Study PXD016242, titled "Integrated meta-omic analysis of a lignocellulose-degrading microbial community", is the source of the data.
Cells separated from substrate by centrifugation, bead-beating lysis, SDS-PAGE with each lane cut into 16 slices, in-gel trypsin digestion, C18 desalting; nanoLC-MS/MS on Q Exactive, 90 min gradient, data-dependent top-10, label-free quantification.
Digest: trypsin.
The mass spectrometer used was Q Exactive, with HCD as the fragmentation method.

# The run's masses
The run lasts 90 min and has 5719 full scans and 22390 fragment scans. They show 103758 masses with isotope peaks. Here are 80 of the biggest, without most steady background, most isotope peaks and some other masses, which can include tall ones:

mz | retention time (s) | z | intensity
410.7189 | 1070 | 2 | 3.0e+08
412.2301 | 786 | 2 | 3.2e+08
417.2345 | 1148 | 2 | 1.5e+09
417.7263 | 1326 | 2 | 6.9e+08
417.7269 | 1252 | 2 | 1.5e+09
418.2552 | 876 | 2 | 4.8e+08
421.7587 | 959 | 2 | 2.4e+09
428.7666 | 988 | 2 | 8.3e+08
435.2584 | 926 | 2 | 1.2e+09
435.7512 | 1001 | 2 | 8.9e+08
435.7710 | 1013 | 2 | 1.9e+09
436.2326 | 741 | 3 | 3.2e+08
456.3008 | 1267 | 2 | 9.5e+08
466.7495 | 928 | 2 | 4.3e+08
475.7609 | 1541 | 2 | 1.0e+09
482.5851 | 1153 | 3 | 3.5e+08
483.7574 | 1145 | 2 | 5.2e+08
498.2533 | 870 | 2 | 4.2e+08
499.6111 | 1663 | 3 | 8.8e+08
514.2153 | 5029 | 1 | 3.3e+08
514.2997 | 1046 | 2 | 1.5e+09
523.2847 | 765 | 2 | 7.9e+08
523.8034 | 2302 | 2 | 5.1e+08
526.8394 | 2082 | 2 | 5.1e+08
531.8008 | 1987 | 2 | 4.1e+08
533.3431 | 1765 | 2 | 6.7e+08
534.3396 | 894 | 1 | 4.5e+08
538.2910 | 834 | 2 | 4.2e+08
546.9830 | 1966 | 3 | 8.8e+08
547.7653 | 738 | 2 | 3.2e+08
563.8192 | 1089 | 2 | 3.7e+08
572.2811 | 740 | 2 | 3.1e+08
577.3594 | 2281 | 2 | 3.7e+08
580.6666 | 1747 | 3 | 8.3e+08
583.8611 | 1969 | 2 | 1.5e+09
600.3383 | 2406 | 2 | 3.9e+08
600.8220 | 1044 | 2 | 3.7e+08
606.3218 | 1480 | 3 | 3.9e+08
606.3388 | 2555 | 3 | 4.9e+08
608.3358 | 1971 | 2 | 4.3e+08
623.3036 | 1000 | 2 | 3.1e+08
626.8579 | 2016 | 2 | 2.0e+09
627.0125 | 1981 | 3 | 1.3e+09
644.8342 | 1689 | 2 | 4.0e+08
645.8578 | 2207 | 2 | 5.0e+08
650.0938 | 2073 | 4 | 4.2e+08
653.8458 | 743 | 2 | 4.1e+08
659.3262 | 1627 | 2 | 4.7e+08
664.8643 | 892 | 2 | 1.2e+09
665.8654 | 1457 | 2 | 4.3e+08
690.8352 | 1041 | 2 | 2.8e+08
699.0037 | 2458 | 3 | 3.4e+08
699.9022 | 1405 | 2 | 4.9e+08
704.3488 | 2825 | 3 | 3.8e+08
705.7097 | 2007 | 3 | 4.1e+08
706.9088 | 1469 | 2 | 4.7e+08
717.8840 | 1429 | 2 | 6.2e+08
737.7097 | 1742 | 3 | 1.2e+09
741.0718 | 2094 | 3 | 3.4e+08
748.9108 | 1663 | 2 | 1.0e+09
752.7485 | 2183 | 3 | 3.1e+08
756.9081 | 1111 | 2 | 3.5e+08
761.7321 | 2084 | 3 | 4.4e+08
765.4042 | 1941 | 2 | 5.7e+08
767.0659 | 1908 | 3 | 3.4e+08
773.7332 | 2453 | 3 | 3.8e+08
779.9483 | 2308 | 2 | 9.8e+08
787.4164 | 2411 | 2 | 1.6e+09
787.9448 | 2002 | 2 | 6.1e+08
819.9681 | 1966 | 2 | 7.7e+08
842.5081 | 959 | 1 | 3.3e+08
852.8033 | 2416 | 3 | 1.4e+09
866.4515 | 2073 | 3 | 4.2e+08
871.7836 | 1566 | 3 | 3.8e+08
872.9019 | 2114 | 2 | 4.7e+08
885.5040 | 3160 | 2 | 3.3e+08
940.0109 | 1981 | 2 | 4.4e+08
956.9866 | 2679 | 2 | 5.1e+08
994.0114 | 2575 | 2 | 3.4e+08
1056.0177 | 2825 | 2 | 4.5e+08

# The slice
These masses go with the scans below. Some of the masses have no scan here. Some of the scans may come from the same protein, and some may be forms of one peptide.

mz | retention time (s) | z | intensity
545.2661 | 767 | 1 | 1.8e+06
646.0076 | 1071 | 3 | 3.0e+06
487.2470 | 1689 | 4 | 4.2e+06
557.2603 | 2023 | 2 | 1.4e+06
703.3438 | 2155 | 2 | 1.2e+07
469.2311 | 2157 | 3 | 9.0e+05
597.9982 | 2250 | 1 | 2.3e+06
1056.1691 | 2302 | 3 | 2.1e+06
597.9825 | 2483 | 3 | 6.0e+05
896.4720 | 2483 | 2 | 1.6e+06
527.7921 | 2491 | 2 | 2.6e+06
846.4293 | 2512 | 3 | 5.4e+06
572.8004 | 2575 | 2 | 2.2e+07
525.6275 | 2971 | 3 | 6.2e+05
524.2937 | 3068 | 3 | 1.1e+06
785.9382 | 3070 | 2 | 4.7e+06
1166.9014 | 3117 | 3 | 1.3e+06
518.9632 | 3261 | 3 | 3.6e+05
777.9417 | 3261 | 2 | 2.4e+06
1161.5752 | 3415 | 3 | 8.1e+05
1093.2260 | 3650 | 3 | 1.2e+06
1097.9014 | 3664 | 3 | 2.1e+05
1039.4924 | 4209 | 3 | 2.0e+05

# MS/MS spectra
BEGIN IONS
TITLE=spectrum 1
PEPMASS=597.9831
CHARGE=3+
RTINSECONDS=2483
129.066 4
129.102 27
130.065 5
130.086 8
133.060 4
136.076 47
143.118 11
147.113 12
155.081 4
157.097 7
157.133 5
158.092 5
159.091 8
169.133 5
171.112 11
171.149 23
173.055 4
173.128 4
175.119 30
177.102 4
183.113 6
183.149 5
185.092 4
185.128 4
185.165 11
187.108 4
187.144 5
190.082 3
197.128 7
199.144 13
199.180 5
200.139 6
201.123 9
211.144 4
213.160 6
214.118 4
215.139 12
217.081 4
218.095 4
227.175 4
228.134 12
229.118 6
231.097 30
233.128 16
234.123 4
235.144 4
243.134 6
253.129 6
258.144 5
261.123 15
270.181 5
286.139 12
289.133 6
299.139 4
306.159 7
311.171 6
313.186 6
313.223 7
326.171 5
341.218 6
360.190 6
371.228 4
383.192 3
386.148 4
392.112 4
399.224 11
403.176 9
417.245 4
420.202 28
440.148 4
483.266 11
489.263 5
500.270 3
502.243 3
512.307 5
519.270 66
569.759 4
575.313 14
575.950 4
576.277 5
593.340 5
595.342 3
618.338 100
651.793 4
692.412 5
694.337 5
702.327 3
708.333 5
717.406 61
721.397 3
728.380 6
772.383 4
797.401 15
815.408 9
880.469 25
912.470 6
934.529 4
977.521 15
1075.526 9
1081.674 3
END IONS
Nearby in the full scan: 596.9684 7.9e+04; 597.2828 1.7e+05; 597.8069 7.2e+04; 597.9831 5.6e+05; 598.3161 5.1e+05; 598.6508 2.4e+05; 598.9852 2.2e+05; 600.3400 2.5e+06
Interpretation: IGVELTDSPYVVVNMR, probability 99%
Peak annotations: internal GV-CO (129.102); immonium Y (136.076); a2 (143.118); internal GV (157.097); y1-NH3 (158.092); b2 (171.112); internal VV-CO (171.149); y1 (175.119); internal SP (185.092); internal LT-CO (187.144); internal LT-H2O (197.128); internal VV (199.144); internal VE-CO (201.123); internal VN (214.118); internal LT (215.139); internal TD (217.081); internal VE (229.118); internal PY-CO (233.128); internal EL (243.134); internal PY (261.123); b3 (270.181); internal GVE (286.139); y2-NH3 (289.133); y2 (306.159); internal VVN (313.186); internal PYV (360.190); a4 (371.228); b4 (399.224); y3-NH3 (403.176); y3 (420.202); y8^2 (489.263); y4-NH3 (502.243); b5 (512.307); y4 (519.270); b6-H2O (595.342); y5 (618.338); y6 (717.406); b7 (728.380); b8-H2O (797.401); b8 (815.408); y7 (880.469); b9 (912.470); y8 (977.521); b10 (1075.526)

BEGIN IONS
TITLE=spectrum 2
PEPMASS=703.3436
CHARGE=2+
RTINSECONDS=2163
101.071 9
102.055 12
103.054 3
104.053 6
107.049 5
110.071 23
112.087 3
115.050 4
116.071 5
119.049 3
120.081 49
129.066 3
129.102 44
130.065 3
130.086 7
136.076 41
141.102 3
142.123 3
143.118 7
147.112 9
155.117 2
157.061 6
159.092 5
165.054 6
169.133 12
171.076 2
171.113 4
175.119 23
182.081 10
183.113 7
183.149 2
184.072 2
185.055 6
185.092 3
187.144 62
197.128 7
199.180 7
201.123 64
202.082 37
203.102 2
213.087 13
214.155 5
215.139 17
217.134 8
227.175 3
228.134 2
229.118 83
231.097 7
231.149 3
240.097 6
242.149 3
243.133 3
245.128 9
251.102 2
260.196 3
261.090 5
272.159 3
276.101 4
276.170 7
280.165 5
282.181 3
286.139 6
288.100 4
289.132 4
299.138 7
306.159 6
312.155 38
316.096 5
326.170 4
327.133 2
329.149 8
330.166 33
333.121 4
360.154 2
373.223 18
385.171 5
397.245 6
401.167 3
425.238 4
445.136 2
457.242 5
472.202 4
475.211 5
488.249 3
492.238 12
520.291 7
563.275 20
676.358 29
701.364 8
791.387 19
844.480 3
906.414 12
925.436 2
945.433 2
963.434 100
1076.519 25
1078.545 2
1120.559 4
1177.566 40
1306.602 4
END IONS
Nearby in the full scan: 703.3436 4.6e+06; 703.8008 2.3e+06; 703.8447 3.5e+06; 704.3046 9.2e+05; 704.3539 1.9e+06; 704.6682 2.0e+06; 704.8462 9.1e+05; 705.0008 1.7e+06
Interpretation: VETIGDDIAWMR, probability 99%
Peak annotations: immonium E (102.055); immonium M (104.053); immonium R-NH3 (112.087); internal IG-CO (143.118); immonium W (159.092); internal IG (171.113); y1 (175.119); internal TI-CO (187.144); internal TI-H2O (197.128); a2 (201.123); internal ET-CO (203.102); internal ET-H2O (213.087); internal TI (215.139); b2 (229.118); internal ET (231.097); internal TIG (272.159); internal IGD (286.139); y2-NH3 (289.132); y2 (306.159); b3-H2O (312.155); b3 (330.166); internal IGDD (401.167); b4-H2O (425.238); y3-NH3 (475.211); y3 (492.238); y4 (563.275); y5 (676.358); y6 (791.387); y7 (906.414); y8 (963.434); y9 (1076.519); y10 (1177.566); y11 (1306.602)

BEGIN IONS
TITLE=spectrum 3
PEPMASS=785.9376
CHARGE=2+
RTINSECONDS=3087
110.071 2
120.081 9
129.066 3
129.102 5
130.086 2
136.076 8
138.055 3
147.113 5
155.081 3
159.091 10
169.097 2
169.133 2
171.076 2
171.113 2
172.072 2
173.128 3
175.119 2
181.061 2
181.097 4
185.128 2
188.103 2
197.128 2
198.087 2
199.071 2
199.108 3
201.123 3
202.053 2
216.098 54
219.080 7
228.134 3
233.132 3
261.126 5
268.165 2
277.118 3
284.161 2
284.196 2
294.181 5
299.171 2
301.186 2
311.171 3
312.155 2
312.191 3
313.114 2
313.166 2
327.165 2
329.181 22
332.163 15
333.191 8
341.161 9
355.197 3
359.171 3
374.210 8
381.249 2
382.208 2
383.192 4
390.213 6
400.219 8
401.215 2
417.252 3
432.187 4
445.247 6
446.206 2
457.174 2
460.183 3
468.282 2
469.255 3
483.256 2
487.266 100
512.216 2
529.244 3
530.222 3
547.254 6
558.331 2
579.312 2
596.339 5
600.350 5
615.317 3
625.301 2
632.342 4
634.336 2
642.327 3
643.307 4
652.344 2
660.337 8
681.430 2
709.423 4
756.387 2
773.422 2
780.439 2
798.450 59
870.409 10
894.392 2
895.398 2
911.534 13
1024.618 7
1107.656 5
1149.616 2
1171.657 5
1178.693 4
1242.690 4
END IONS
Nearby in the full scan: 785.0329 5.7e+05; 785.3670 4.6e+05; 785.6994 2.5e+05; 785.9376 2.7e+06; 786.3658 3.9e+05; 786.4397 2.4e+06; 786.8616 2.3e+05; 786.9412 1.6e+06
Interpretation: TNLAM(ox)LIPTIPGWK, probability 99%
Peak annotations: y1-H2O (129.102); y1-NH3 (130.086); y1 (147.113); internal PG (155.081); immonium W (159.091); internal PT-CO (171.113); internal PT-H2O (181.097); internal LA (185.128); a2 (188.103); b2-H2O (198.087); b2-NH3 (199.071); internal PT (199.108); b2 (216.098); internal AM(ox) (219.080); internal NL (228.134); internal M(ox)L-CO (233.132); internal M(ox)L (261.126); internal IPG (268.165); internal IPT-H2O (294.181); internal NLA (299.171); a3 (301.186); b3-H2O (311.171); b3-NH3 (312.155); internal IPT (312.191); b3 (329.181); internal LAM(ox) (332.163); y2 (333.191); internal PGW (341.161); internal M(ox)LI (374.210); b4-H2O (382.208); b4-NH3 (383.192); y3 (390.213); b4 (400.219); internal LAM(ox)L (445.247); internal NLAM(ox) (446.206); y4-H2O (469.255); b5-CH4SO (483.256); y4 (487.266); b5-H2O (529.244); b5-NH3 (530.222); b5 (547.254); b6-CH4SO (596.339); y5 (600.350); a6 (632.342); b6-H2O (642.327); b6-NH3 (643.307); internal PTIPGW (652.344); b6 (660.337); b7-CH4SO (709.423); b7 (773.422); y7-H2O (780.439); y7 (798.450); y8 (911.534); y9 (1024.618); y10-CH4SO (1107.656); y10 (1171.657); y11-CH4SO (1178.693); y11 (1242.690)

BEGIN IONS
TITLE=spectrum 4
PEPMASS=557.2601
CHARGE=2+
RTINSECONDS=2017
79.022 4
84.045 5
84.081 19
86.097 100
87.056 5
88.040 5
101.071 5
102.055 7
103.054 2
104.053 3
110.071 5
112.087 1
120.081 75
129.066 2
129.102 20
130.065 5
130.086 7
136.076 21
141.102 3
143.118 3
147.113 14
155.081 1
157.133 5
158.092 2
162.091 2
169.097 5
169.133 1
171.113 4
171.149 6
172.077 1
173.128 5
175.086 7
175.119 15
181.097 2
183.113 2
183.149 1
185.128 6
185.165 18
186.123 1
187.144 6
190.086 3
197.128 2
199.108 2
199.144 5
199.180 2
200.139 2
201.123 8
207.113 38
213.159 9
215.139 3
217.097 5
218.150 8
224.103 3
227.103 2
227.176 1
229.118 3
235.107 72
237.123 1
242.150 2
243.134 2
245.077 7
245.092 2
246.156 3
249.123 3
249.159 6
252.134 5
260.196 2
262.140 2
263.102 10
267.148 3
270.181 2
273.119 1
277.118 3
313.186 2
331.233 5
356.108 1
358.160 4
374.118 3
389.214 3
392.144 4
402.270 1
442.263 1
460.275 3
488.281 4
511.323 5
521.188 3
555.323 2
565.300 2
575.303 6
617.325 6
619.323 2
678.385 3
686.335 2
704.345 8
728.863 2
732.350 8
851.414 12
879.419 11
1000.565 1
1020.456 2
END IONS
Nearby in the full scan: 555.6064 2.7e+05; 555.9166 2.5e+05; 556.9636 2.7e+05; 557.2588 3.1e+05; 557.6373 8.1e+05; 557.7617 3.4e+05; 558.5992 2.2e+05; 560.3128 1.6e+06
Interpretation: DFFEDELAK, probability 99%
Peak annotations: immonium E-H2O (84.045); immonium K-NH3 (84.081); immonium L/I (86.097); a1 (88.040); immonium E (102.055); immonium F (120.081); y1-H2O (129.102); y1-NH3 (130.086); y1 (147.113); internal LA-CO (157.133); internal LA (185.128); y2-H2O (200.139); y2-NH3 (201.123); internal EL-CO (215.139); y2 (218.150); a2 (235.107); internal EL (243.134); internal ED (245.077); b2-H2O (245.092); internal FE-CO (249.123); b2 (263.102); internal FE (277.118); y3 (331.233); internal EDE-H2O (356.108); internal DEL (358.160); internal EDE (374.118); internal FED (392.144); y4-H2O (442.263); y4 (460.275); internal FEDE (521.188); y5 (575.303); y6-H2O (686.335); y6 (704.345); y7 (851.414)

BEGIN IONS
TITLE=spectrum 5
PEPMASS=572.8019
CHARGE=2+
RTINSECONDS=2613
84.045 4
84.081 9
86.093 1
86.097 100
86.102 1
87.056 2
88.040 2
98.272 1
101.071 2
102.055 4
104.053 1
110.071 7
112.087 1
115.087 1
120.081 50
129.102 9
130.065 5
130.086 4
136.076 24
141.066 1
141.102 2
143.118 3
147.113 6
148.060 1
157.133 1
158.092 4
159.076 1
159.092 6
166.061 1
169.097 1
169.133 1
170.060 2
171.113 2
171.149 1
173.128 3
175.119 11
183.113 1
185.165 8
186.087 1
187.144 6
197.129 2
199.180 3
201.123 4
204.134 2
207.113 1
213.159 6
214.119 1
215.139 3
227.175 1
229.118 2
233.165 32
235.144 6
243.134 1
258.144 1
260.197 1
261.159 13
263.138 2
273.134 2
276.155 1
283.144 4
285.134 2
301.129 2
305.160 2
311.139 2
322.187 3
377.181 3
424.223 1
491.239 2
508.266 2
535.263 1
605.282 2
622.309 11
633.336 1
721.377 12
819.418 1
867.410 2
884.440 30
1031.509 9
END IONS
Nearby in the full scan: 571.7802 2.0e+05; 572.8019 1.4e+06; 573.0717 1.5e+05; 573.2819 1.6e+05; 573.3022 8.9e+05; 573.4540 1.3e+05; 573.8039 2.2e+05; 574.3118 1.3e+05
Interpretation: IFYVNWFR, probability 99%
Peak annotations: immonium L/I (86.097); immonium N (87.056); immonium R-NH3 (112.087); immonium F (120.081); immonium Y (136.076); y1-NH3 (158.092); immonium W (159.092); y1 (175.119); internal VN (214.119); a2 (233.165); internal YV-CO (235.144); b2 (261.159); internal YV (263.138); internal NW-CO (273.134); internal FY-CO (283.144); internal NW (301.129); y2-NH3 (305.160); internal FY (311.139); y2 (322.187); internal YVN (377.181); b3 (424.223); y3-NH3 (491.239); y3 (508.266); y4-NH3 (605.282); y4 (622.309); y5 (721.377); y6-NH3 (867.410); y6 (884.440); y7 (1031.509)

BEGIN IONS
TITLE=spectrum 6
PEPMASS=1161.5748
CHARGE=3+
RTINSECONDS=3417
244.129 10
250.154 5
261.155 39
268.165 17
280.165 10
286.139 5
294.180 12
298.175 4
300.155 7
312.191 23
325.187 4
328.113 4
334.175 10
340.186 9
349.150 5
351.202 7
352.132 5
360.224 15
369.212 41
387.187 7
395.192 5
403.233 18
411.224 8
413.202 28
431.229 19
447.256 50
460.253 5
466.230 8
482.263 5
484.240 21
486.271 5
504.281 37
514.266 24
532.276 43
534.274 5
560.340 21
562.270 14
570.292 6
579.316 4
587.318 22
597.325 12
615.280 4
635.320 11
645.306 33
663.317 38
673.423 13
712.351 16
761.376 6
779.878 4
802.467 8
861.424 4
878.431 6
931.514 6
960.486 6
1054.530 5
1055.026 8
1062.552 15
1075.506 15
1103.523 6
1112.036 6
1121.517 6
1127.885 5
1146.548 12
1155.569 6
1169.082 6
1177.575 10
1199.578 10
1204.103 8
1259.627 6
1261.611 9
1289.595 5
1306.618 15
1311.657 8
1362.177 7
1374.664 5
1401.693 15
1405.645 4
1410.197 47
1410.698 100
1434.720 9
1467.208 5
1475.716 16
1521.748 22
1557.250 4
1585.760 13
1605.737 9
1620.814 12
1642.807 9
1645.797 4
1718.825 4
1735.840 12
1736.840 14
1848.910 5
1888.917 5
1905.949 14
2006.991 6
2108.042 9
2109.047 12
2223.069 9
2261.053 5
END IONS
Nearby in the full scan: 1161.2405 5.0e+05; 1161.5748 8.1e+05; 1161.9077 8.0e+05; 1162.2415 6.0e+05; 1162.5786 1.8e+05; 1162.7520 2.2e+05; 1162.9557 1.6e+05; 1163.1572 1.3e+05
Interpretation: TPIGYMPTVDAIDTTGLDVSKEDMEELLSVNK with an M+1 precursor, probability 99%
Peak annotations: y2-NH3 (244.129); y2 (261.155); internal PIG (268.165); internal PTV-H2O (280.165); internal VDA (286.139); b3-H2O (294.180); internal PTV (298.175); internal DAI (300.155); b3 (312.191); internal IGY (334.175); b4-H2O (351.202); internal GYM (352.132); y3 (360.224); b4 (369.212); internal TVDA (387.187); internal PTVD (413.202); internal PIGY (431.229); y4 (447.256); internal PTVDA (484.240); a5 (504.281); b5-H2O (514.266); b5 (532.276); y5 (560.340); internal PIGYM (562.270); internal PTVDAI (597.325); a6 (635.320); b6-H2O (645.306); b6 (663.317); y6 (673.423); y13^2 (761.376); y7 (802.467); b8 (861.424); y8 (931.514); b9 (960.486); y19^2 (1054.530); y19^2 isotope (1055.026); y9 (1062.552); b10 (1075.506); y20-NH3^2 (1103.523); y20^2 (1112.036); b11 (1146.548); precursor-NH3^3 (1155.569); y10 (1177.575); y22^2 (1204.103); b12 (1259.627); y23^2 (1261.611); y11-NH3 (1289.595); y11 (1306.618); b13 (1374.664); y26-NH3^2 (1401.693); y26^2 (1410.197); y26^2 isotope (1410.698); y12 (1434.720); y27-NH3^2 (1467.208); b14 (1475.716); y13 (1521.748); y28^2 (1557.250); y29^2 (1585.760); y14 (1620.814); y15-NH3 (1718.825); y15 (1735.840); y15 isotope (1736.840); y16 (1848.910); y17-NH3 (1888.917); y17 (1905.949); y18 (2006.991); y19 (2108.042); y19 isotope (2109.047); y20 (2223.069)

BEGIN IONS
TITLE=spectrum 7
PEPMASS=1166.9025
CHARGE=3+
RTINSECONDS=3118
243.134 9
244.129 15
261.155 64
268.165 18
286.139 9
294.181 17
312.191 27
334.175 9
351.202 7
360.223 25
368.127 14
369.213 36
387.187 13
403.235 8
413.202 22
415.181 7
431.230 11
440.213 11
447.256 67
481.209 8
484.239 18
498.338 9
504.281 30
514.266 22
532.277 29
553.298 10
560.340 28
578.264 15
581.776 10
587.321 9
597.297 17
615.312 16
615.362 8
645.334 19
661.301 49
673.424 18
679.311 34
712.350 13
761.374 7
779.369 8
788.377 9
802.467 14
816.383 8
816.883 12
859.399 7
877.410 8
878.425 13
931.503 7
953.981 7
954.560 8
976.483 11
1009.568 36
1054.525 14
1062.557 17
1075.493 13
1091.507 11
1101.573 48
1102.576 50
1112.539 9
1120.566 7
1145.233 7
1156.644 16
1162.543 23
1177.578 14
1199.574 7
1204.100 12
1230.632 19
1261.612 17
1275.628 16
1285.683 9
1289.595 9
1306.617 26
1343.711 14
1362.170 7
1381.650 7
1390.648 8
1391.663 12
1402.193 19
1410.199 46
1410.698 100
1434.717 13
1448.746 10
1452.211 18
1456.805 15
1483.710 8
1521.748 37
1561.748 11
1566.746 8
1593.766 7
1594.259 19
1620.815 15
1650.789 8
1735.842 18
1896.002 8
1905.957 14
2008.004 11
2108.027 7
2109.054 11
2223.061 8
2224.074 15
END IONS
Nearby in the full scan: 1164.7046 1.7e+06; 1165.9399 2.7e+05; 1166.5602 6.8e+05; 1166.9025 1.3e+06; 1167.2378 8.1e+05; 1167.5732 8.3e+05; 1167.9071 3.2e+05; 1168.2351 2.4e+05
Interpretation: TPIGYM(ox)PTVDAIDTTGLDVSKEDMEELLSVNK with an M+1 precursor, probability 99%
Peak annotations: internal EL (243.134); y2-NH3 (244.129); y2 (261.155); internal PIG (268.165); internal VDA (286.139); b3-H2O (294.181); b3 (312.191); internal IGY (334.175); b4-H2O (351.202); y3 (360.223); internal GYM(ox) (368.127); b4 (369.213); internal TVDA (387.187); internal PTVD (413.202); internal DAID (415.181); internal PIGY (431.230); y4 (447.256); internal IGYM(ox) (481.209); internal PTVDA (484.239); a5 (504.281); b5-H2O (514.266); b5 (532.277); y5 (560.340); internal PIGYM(ox) (578.264); b6-CH4SO (615.312); b6-H2O (661.301); y6 (673.424); b6 (679.311); y13^2 (761.374); y7 (802.467); b8-H2O (859.399); b8 (877.410); y8 (931.503); b9 (976.483); y19^2 (1054.525); y9 (1062.557); b10 (1091.507); precursor-CH4SO^3 (1145.233); b11 (1162.543); y10 (1177.578); y22^2 (1204.100); y23^2 (1261.612); b12 (1275.628); y11-NH3 (1289.595); y11 (1306.617); b13 (1390.648); b13 isotope (1391.663); y26^2 (1410.199); y26^2 isotope (1410.698); y12 (1434.717); y27^2 (1483.710); y13 (1521.748); y29-CH4SO^2 (1561.748); y29^2 (1593.766); y29^2 isotope (1594.259); y14 (1620.815); y15 (1735.842); y17 (1905.957); y19 (2108.027); y20 (2223.061); y20 isotope (2224.074)

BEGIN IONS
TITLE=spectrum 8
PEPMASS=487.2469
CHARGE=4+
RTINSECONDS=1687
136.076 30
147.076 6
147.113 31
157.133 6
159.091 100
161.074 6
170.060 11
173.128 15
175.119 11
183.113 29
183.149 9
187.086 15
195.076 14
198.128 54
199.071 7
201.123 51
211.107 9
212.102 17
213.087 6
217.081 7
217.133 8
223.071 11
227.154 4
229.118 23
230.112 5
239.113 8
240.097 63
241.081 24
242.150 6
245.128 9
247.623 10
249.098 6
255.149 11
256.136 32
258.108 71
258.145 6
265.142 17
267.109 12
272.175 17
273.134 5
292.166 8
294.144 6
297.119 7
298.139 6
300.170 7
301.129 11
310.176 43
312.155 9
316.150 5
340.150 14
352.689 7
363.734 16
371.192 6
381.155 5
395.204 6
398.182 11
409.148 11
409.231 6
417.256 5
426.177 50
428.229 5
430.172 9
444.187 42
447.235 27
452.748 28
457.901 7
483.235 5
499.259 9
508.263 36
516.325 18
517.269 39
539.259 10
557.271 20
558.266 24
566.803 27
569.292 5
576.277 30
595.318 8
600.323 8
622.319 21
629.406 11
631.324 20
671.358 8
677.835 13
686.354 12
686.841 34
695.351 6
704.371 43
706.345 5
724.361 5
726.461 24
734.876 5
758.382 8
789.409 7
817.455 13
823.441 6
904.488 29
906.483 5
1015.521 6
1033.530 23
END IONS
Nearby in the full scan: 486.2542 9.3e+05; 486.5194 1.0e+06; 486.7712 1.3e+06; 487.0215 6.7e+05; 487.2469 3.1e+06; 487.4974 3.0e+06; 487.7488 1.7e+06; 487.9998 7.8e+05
Interpretation: EQWLQEVESIKEHYK, probability 99%
Peak annotations: immonium Y (136.076); y2-NH3^2 (147.076); y1 (147.113); immonium W (159.091); internal SI-CO (173.128); internal SI-H2O (183.113); internal ES-H2O (199.071); internal SI (201.123); internal EV-H2O (211.107); internal ES (217.081); internal EV (229.118); a2 (230.112); internal EH-CO (239.113); b2-H2O (240.097); b2-NH3 (241.081); internal LQ (242.150); internal EH-H2O (249.098); b2 (258.108); internal KE (258.145); internal EH (267.109); internal WL-CO (272.175); internal HY-CO (273.134); y2-H2O (292.166); internal VES-H2O (298.139); internal WL (300.170); internal HY (301.129); y2 (310.176); internal VES (316.150); y5^2 (352.689); internal LQE (371.192); internal KEH (395.204); y6^2 (409.231); b3-H2O (426.177); internal QWL (428.229); internal EHY (430.172); b3 (444.187); y3 (447.235); y7^2 (452.748); y8-H2O^2 (508.263); y8^2 (517.269); b4-H2O (539.259); b4 (557.271); y4-H2O (558.266); y9^2 (566.803); y4 (576.277); y10-H2O^2 (622.319); y10^2 (631.324); y11-NH3^2 (686.841); y11^2 (695.351); y5 (704.371); y6 (817.455); y7 (904.488); y8-H2O (1015.521); y8 (1033.530)
Another precursor seems to contribute: VGEDIEKEFGIPIVNKR, 4+, precursor 486.52. Ions: y1 (175.119); y3 (417.256); y4 (516.325); y5 (629.406); y6 (726.461)

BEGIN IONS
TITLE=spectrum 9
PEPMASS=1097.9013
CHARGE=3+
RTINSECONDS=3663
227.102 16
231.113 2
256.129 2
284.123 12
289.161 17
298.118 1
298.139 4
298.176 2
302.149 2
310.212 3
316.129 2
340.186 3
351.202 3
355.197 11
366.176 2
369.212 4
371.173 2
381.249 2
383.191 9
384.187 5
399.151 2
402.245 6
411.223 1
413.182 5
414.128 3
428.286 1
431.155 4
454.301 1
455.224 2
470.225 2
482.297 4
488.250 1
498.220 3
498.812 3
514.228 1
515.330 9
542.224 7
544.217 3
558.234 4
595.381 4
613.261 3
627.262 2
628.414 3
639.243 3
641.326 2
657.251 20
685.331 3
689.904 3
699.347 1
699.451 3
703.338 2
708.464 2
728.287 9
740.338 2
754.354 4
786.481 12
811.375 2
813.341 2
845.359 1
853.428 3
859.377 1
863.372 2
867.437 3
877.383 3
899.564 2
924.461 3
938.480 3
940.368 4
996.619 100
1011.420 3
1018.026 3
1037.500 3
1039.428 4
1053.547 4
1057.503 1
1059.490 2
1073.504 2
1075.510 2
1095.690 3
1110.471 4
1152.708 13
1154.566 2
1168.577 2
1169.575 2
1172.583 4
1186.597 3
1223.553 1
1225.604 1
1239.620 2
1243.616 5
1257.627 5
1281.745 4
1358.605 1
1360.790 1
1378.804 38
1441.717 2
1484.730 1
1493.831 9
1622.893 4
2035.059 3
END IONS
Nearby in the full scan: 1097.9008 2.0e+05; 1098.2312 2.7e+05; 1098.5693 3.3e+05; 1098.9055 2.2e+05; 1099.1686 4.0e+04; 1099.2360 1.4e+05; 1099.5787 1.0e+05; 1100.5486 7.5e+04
Interpretation: FTAPASQC(pam)PVIAPEWEDPEGVPISAILIGGR, probability 90%
Peak annotations: internal PE (227.102); b2-H2O (231.113); internal PAS (256.129); internal PEG (284.123); y3 (289.161); internal EW-H2O (298.118); internal APE (298.139); internal PIS (298.176); b3-H2O (302.149); internal PVI (310.212); internal EW (316.129); internal PISA (369.212); internal C(pam)PV (371.173); internal PVIA (381.249); internal PEGV (383.191); internal PASQ (384.187); internal DPEG (399.151); y4 (402.245); internal IAPE (411.223); internal PEW (413.182); internal WED (431.155); internal PISAI (482.297); b5 (488.250); y10^2 (498.812); y5 (515.330); internal PEWE (542.224); internal PASQC(pam) (558.234); internal PISAIL (595.381); y6 (628.414); internal PEWED (657.251); b7-H2O (685.331); y14^2 (689.904); y7 (699.451); b7 (703.338); y8 (786.481); b8-H2O (859.377); b8 (877.383); y9 (899.564); y10 (996.619); y19^2 (1018.026); y20^2 (1053.547); b10 (1073.504); y11 (1095.690); y12 (1152.708); b11-H2O (1168.577); b11-H2O isotope (1169.575); b11 (1186.597); b12-H2O (1239.620); b12 (1257.627); y13 (1281.745); y14-H2O (1360.790); y14 (1378.804); y15 (1493.831); y19 (2035.059)

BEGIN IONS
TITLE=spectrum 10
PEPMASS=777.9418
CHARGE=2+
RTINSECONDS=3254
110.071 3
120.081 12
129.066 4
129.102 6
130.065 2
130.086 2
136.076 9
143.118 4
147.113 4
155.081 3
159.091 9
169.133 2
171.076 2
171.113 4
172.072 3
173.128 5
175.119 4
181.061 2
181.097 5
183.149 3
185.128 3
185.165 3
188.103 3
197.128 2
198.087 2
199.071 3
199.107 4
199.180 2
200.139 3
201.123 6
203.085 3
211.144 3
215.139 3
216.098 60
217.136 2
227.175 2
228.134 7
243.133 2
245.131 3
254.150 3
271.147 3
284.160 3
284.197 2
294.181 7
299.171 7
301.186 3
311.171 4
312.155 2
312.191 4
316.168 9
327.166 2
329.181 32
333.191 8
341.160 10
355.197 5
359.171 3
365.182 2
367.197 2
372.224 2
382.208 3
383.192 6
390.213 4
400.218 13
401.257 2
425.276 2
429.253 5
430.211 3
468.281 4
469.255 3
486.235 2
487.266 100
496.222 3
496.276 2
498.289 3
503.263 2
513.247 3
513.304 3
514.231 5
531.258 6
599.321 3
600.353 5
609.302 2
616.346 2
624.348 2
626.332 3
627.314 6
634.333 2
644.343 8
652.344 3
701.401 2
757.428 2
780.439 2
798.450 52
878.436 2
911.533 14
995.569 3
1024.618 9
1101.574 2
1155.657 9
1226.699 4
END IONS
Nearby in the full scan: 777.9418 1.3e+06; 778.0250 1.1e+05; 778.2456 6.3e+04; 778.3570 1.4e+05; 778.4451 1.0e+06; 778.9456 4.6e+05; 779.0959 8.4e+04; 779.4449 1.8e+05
Compared with scan 3, the neutral mass is about 15.99 Da lighter. Shared peaks include that scan's y1, y2, y3, y4, y5, y7, y8 and y9. Moved by the same mass: scan 3's b5 to 531.258, b6 to 644.343, b7 to 757.428, y10 to 1155.657, y11 to 1226.699.
Interpretation: TNLAMLIPTIPGWK, probability 99%
Peak annotations: y1-H2O (129.102); y1-NH3 (130.086); y1 (147.113); internal PG (155.081); immonium W (159.091); internal PT-CO (171.113); internal PT-H2O (181.097); internal IP-CO (183.149); internal LA (185.128); a2 (188.103); internal TI-H2O (197.128); b2-H2O (198.087); b2-NH3 (199.071); internal PT (199.107); internal LI-CO (199.180); internal NL-CO (200.139); internal AM (203.085); internal IP (211.144); internal TI (215.139); b2 (216.098); internal ML-CO (217.136); internal LI (227.175); internal NL (228.134); internal ML (245.131); internal IPT-H2O (294.181); internal NLA (299.171); a3 (301.186); b3-H2O (311.171); b3-NH3 (312.155); internal IPT (312.191); y2-NH3 (316.168); b3 (329.181); y2 (333.191); internal PGW (341.160); a4 (372.224); b4-H2O (382.208); b4-NH3 (383.192); y3 (390.213); b4 (400.218); internal LIPT (425.276); internal LAML (429.253); internal NLAM (430.211); y4-H2O (469.255); y4 (487.266); a5 (503.263); b5-H2O (513.247); b5-NH3 (514.231); b5 (531.258); y5 (600.353); a6 (616.346); b6-H2O (626.332); b6-NH3 (627.314); b6 (644.343); internal PTIPGW (652.344); y6 (701.401); b7 (757.428); y7-H2O (780.439); y7 (798.450); y8 (911.533); y9 (1024.618); y10 (1155.657); y11 (1226.699)

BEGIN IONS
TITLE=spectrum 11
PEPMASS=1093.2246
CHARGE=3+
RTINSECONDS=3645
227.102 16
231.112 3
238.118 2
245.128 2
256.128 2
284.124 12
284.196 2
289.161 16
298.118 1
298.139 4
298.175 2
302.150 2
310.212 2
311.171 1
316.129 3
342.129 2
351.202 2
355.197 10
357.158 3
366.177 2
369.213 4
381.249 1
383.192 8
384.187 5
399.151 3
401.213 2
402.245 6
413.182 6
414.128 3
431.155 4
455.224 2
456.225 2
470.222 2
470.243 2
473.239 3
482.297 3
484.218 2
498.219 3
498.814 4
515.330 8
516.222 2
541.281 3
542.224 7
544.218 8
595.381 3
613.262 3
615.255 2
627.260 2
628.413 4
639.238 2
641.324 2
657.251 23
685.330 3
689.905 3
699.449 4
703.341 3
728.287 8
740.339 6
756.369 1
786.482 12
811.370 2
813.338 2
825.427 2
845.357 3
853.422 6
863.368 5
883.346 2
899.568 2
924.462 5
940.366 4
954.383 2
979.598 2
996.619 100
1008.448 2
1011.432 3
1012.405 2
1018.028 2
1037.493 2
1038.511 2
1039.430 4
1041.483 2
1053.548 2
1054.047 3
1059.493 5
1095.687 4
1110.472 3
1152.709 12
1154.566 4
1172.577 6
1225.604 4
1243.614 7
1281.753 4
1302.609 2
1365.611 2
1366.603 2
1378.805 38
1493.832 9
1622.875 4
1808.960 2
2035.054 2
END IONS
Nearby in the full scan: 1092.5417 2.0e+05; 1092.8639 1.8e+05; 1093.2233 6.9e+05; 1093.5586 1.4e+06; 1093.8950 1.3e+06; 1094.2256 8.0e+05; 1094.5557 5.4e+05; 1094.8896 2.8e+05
Relative to scan 9, the neutral mass is about 14.03 Da lighter. Shared peaks include scan 9's y12, y13, y14, y14^2, y15, y19, y19^2 and y20^2. Shifted by that mass: scan 9's b8 to 863.368, b10 to 1059.493, b11 to 1172.577, b12 to 1243.614.
Interpretation: FTAPASQC(cam)PVIAPEWEDPEGVPISAILIGGR, probability 99%
Peak annotations: internal PE (227.102); b2-H2O (231.112); internal PAS-H2O (238.118); internal PAS (256.128); internal PEG (284.124); internal VIA (284.196); y3 (289.161); internal EW-H2O (298.118); internal APE (298.139); internal PIS (298.175); b3-H2O (302.150); internal PVI (310.212); internal EW (316.129); internal EDP (342.129); internal C(cam)PV (357.158); internal PISA (369.213); internal PVIA (381.249); internal PEGV (383.192); internal PASQ (384.187); internal DPEG (399.151); y4 (402.245); internal PEW (413.182); internal WED (431.155); b5-H2O (470.243); internal PISAI (482.297); internal APEW (484.218); y10^2 (498.814); y5 (515.330); internal PEWE (542.224); internal PASQC(cam) (544.218); internal PISAIL (595.381); y6 (628.413); internal PEWED (657.251); b7-H2O (685.330); y14^2 (689.905); y7 (699.449); b7 (703.341); y8 (786.482); b8-H2O (845.357); b8 (863.368); y9 (899.568); y10-NH3 (979.598); y10 (996.619); y19^2 (1018.028); b10-H2O (1041.483); y20^2 (1053.548); y20^2 isotope (1054.047); b10 (1059.493); y11 (1095.687); y12 (1152.709); b11-H2O (1154.566); b11 (1172.577); b12-H2O (1225.604); b12 (1243.614); y13 (1281.753); y14 (1378.805); y15 (1493.832); y16 (1622.875); y17 (1808.960); y19 (2035.054)

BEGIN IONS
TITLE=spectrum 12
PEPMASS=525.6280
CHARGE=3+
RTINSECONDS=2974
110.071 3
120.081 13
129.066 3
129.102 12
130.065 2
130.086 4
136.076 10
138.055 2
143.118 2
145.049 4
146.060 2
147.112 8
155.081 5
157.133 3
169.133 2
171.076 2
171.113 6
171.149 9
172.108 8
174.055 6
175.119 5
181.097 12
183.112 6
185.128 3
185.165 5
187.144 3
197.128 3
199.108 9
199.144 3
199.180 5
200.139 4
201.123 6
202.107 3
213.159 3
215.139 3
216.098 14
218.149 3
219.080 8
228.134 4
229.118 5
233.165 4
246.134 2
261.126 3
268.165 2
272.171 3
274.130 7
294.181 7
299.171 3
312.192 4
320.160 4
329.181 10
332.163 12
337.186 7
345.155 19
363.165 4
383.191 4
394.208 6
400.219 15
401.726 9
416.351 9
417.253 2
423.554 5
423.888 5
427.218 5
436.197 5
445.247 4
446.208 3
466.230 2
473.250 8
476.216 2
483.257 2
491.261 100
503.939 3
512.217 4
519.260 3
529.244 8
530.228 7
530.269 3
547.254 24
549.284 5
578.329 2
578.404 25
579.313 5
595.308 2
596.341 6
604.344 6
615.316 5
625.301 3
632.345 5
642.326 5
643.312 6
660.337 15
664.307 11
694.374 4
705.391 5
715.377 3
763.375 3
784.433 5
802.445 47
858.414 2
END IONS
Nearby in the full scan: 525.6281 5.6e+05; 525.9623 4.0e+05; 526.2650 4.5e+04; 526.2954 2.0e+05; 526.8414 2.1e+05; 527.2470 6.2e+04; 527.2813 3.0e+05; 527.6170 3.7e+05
Against scan 3, the neutral mass is about 4.00 Da heavier. The peaks in common include that scan's b2, b3, b4, b5, b6 and y1. Moved by the same mass: that scan's y2 to 337.186, y3 to 394.208, y4 to 491.261, y5 to 604.344, y7 to 802.445.
Interpretation: TNLAM(ox)LIPTIPGW(kyn)K, probability 90%
Peak annotations: y1-H2O (129.102); y1-NH3 (130.086); y1 (147.112); internal PG (155.081); internal LA-CO (157.133); internal PT-CO (171.113); internal PT-H2O (181.097); internal LA (185.128); internal TI-CO (187.144); internal TI-H2O (197.128); internal PT (199.108); internal NL-CO (200.139); internal TI (215.139); b2 (216.098); internal AM(ox) (219.080); internal NL (228.134); y4^2 (246.134); internal M(ox)L (261.126); internal IPG (268.165); internal IPT-H2O (294.181); internal NLA (299.171); internal IPT (312.192); y2-NH3 (320.160); b3 (329.181); internal LAM(ox) (332.163); y2 (337.186); internal PGW(kyn) (345.155); b4-NH3 (383.191); y3 (394.208); b4 (400.219); y7^2 (401.726); internal LAM(ox)L (445.247); internal NLAM(ox) (446.208); y4-H2O (473.250); b5-CH4SO (483.257); y4 (491.261); a5 (519.260); b5-H2O (529.244); b5-NH3 (530.228); b5 (547.254); b6-CH4SO (596.341); y5 (604.344); a6 (632.345); b6-H2O (642.326); b6-NH3 (643.312); b6 (660.337); y6 (705.391); y7-H2O (784.433); y7 (802.445)

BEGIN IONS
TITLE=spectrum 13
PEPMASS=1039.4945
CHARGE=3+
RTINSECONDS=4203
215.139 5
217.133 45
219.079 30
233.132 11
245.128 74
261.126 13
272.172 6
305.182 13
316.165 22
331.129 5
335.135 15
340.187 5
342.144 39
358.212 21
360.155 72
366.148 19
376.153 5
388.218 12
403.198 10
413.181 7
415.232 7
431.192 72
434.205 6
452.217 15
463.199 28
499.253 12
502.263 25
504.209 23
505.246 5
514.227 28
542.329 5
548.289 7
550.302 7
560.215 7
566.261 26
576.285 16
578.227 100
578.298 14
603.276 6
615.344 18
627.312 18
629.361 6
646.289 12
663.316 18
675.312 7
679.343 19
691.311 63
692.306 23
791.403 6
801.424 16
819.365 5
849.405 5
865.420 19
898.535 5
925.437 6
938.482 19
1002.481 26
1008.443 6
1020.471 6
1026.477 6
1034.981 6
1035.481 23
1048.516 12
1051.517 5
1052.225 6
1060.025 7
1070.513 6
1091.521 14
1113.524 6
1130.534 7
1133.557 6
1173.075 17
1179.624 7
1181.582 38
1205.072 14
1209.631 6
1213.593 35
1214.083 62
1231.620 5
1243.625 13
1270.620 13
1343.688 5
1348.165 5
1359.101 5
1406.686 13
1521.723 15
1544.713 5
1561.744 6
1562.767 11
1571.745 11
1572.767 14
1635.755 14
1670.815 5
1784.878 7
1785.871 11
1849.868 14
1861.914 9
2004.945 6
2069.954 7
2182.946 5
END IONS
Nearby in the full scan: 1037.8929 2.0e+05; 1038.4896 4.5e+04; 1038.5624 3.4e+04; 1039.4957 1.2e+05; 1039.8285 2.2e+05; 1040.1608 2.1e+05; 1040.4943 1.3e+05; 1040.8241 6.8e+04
Interpretation: DPFAM(ox)LPFIGYNVNDYLQHWLNM(ox)GTK, probability 99%
Peak annotations: y3 (305.182); internal PFA (316.165); internal GYN (335.135); b3-H2O (342.144); internal LPF (358.212); b3 (360.155); internal FAM(ox) (366.148); y4-CH4SO (388.218); a4 (403.198); b4-H2O (413.181); internal PFIG (415.232); b4 (431.192); y4-H2O (434.205); y4 (452.217); internal PFAM(ox) (463.199); y5-CH4SO (502.263); internal M(ox)LPF (505.246); b5-CH4SO (514.227); b5-H2O (560.215); y5 (566.261); internal PFAM(ox)L (576.285); b5 (578.227); internal PFIGY (578.298); y6-CH4SO (615.344); b6-CH4SO (627.312); a6 (663.316); y6 (679.343); b6 (691.311); y7-CH4SO (801.424); y7 (865.420); y8-CH4SO (938.482); y8 (1002.481); y17^2 (1034.981); b9 (1048.516); y18^2 (1091.521); y9 (1130.534); y10-CH4SO (1179.624); y20-CH4SO^2 (1181.582); y20-NH3^2 (1205.072); y20^2 (1213.593); y10 (1243.625); y11 (1406.686); y12 (1521.723); y13 (1635.755); y14-CH4SO (1670.815); y15-CH4SO (1784.878); y15-CH4SO isotope (1785.871); y17-CH4SO (2004.945)

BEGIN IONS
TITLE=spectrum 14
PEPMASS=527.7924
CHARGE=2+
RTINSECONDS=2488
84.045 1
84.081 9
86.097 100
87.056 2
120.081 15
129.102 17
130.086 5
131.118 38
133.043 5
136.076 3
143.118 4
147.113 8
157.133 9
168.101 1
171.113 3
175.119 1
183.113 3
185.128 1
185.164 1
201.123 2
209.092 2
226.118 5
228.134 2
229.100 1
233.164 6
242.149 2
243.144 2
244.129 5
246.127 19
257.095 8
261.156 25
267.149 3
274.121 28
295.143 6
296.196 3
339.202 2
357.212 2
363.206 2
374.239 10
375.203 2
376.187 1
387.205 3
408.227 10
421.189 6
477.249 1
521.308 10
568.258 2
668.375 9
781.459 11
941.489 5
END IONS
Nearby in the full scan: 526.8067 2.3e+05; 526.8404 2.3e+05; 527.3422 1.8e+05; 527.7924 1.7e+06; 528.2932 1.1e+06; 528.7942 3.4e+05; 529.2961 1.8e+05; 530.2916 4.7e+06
Interpretation: LC(cam)LFFLNK, probability 99%
Peak annotations: immonium K-NH3 (84.081); immonium L/I (86.097); immonium N (87.056); immonium F (120.081); y1-H2O (129.102); y1-NH3 (130.086); immonium C(cam) (133.043); y1 (147.113); internal LN (228.134); y2-H2O (243.144); y2-NH3 (244.129); a2 (246.127); y2 (261.156); internal FF-CO (267.149); b2 (274.121); internal FF (295.143); y3-NH3 (357.212); y3 (374.239); internal FLN (375.203); b3 (387.205); internal LFF (408.227); internal C(cam)LF (421.189); y4 (521.308); internal C(cam)LFF (568.258); y5 (668.375); y6 (781.459); y7 (941.489)

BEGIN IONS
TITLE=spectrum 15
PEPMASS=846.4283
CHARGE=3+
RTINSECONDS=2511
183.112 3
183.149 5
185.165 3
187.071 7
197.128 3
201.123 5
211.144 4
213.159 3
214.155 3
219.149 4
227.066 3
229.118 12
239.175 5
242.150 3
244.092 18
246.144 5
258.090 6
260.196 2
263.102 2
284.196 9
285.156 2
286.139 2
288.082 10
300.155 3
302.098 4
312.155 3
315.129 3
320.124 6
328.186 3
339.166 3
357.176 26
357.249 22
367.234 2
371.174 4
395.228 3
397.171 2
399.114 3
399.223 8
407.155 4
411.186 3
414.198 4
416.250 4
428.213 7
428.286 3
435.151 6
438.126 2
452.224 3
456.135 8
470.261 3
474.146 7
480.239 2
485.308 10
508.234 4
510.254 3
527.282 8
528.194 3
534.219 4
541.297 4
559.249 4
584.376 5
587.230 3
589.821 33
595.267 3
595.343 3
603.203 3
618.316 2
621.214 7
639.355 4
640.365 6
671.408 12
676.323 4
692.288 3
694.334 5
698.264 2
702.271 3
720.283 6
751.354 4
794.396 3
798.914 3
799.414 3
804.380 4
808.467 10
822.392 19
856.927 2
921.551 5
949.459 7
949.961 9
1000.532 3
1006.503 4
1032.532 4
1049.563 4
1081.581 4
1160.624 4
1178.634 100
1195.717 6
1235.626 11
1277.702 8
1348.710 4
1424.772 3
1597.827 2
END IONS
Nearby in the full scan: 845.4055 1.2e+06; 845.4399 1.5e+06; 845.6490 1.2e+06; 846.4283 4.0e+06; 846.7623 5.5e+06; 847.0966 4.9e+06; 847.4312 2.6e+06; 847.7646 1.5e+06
Interpretation: AVLDQLGEDGDFVPC(cam)LHSVGAPLK, probability 99%
Peak annotations: internal PL-CO (183.149); internal VL-CO (185.165); internal GE (187.071); internal VP (197.128); internal LD-CO (201.123); internal PL (211.144); internal VL (213.159); internal QL-CO (214.155); internal LD (229.118); internal QL (242.150); internal DQ (244.092); internal PC(cam) (258.090); y2 (260.196); internal DF (263.102); b3 (284.196); internal DGD (288.082); internal LGE (300.155); internal GED (302.098); internal GDF (320.124); internal VLD (328.186); internal LDQ (357.176); y3 (357.249); internal PC(cam)L (371.174); b4 (399.223); internal DQLG (414.198); internal QLGE (428.213); y4 (428.286); internal DGDF (435.151); internal LDQL (470.261); y5 (485.308); internal PC(cam)LH (508.234); b5-NH3 (510.254); b5 (527.282); y10^2 (541.297); y6 (584.376); y11^2 (589.821); internal PC(cam)LHS (595.267); y12^2 (639.355); b6 (640.365); y7 (671.408); internal PC(cam)LHSV (694.334); y15^2 (798.914); y15^2 isotope (799.414); y8 (808.467); y9 (921.551); y18^2 (949.459); y18^2 isotope (949.961); y10 (1081.581); y11-H2O (1160.624); y11 (1178.634); y12 (1277.702); y13 (1424.772)

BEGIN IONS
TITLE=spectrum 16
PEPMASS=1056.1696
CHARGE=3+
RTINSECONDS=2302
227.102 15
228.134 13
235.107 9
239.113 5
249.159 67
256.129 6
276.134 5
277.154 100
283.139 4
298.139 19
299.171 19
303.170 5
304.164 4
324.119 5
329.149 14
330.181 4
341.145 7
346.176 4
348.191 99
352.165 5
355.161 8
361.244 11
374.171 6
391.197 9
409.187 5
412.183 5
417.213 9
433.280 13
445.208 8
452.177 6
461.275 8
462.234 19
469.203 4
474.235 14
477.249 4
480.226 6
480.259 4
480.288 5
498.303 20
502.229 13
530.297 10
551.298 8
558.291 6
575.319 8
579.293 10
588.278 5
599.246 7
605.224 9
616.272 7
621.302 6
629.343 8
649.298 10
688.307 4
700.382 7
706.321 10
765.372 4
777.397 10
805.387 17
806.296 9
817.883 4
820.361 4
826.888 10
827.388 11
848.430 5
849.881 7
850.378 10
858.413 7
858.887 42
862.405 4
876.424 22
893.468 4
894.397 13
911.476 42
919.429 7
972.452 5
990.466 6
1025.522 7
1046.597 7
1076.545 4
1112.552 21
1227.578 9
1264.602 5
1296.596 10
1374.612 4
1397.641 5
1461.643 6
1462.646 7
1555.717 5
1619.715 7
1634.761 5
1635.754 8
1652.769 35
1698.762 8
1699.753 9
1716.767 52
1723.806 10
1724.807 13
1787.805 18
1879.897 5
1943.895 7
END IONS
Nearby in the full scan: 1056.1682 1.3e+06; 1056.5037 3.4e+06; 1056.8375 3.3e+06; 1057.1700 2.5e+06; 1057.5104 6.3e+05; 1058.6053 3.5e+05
Interpretation: LYAINPEAGFFGVAPGTSM(ox)DSNPNAMHTIK, probability 99%
Peak annotations: internal PE (227.102); internal IN (228.134); internal YA (235.107); internal HT (239.113); a2 (249.159); internal PGT (256.129); internal AGF (276.134); b2 (277.154); internal PNA (283.139); internal PEA (298.139); internal AIN (299.171); internal FGV (304.164); b3-H2O (330.181); internal NPE (341.145); b3 (348.191); internal GFF (352.165); internal PEAG (355.161); y3 (361.244); internal GFFG (409.187); internal NPEA (412.183); a4 (433.280); b4 (461.275); internal YAIN (462.234); y4-H2O (480.288); y4 (498.303); internal PEAGF (502.229); b5-NH3 (558.291); b5 (575.319); internal PGTSM(ox)D (605.224); y5 (629.343); internal PEAGFF (649.298); y6 (700.382); y16-CH4SO^2 (826.888); y16-CH4SO^2 isotope (827.388); y16-H2O^2 (849.881); y16-NH3^2 (850.378); y16^2 (858.887); y8-H2O (893.468); y8 (911.476); y19^2 (972.452); y9 (1025.522); b10 (1076.545); y10 (1112.552); y11 (1227.578); y25-CH4SO^2 (1264.602); y25^2 (1296.596); y12 (1374.612); y13-CH4SO (1397.641); y13 (1461.643); y13 isotope (1462.646); y15-CH4SO (1555.717); y15 (1619.715); y16-CH4SO (1652.769); y16-H2O (1698.762); y16-NH3 (1699.753); y16 (1716.767); y17-CH4SO (1723.806); y17-CH4SO isotope (1724.807); y17 (1787.805); y19-CH4SO (1879.897); y19 (1943.895)

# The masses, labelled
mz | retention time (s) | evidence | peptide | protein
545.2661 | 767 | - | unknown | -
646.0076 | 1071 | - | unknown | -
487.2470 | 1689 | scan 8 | EQWLQEVESIKEHYK | pckG
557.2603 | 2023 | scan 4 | DFFEDELAK | asnA1
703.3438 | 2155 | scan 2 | VETIGDDIAWMR | pckG
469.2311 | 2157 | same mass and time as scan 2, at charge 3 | VETIGDDIAWMR | pckG
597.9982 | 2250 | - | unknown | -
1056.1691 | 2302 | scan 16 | LYAINPEAGFFGVAPGTSM(ox)DSNPNAMHTIK | pckG
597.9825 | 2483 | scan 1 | IGVELTDSPYVVVNMR | pckG
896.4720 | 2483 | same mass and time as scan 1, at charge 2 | IGVELTDSPYVVVNMR | pckG
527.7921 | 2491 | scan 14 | LC(cam)LFFLNK | asnA1
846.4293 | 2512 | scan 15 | AVLDQLGEDGDFVPC(cam)LHSVGAPLK | pckG
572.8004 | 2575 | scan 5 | IFYVNWFR | pckG
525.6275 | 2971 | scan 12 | TNLAM(ox)LIPTIPGW(kyn)K | pckG
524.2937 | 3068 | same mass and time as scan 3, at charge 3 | TNLAM(ox)LIPTIPGWK | pckG
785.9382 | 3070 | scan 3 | TNLAM(ox)LIPTIPGWK | pckG
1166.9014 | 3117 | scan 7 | TPIGYM(ox)PTVDAIDTTGLDVSKEDMEELLSVNK with an M+1 precursor | pckG
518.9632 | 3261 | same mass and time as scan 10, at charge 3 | TNLAMLIPTIPGWK | pckG
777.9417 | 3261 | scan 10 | TNLAMLIPTIPGWK | pckG
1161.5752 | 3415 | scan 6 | TPIGYMPTVDAIDTTGLDVSKEDMEELLSVNK with an M+1 precursor | pckG
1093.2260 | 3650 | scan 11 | FTAPASQC(cam)PVIAPEWEDPEGVPISAILIGGR | pckG
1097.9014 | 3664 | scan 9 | FTAPASQC(pam)PVIAPEWEDPEGVPISAILIGGR | pckG
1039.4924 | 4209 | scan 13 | DPFAM(ox)LPFIGYNVNDYLQHWLNM(ox)GTK | pckG

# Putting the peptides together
- Scans 1, 2, 3, 5, 6, 7, 8, 9, 10, 11, 12, 13, 15 and 16: 10 peptides of Phosphoenolpyruvate carboxykinase [GTP] (pckG, A3DJE3, Acetivibrio thermocellus). These scans cover residues 135-150, 158-181, 271-296, 303-332, 384-414, 457-482, 491-498 and 533-579 of its 605 residues.
- Scans 4 and 14: 2 peptides of Aspartate--ammonia ligase (asnA1, L7VLR1, Thermoclostridium stercorarium). These scans cover residues 32-40 and 305-312 of its 339 residues.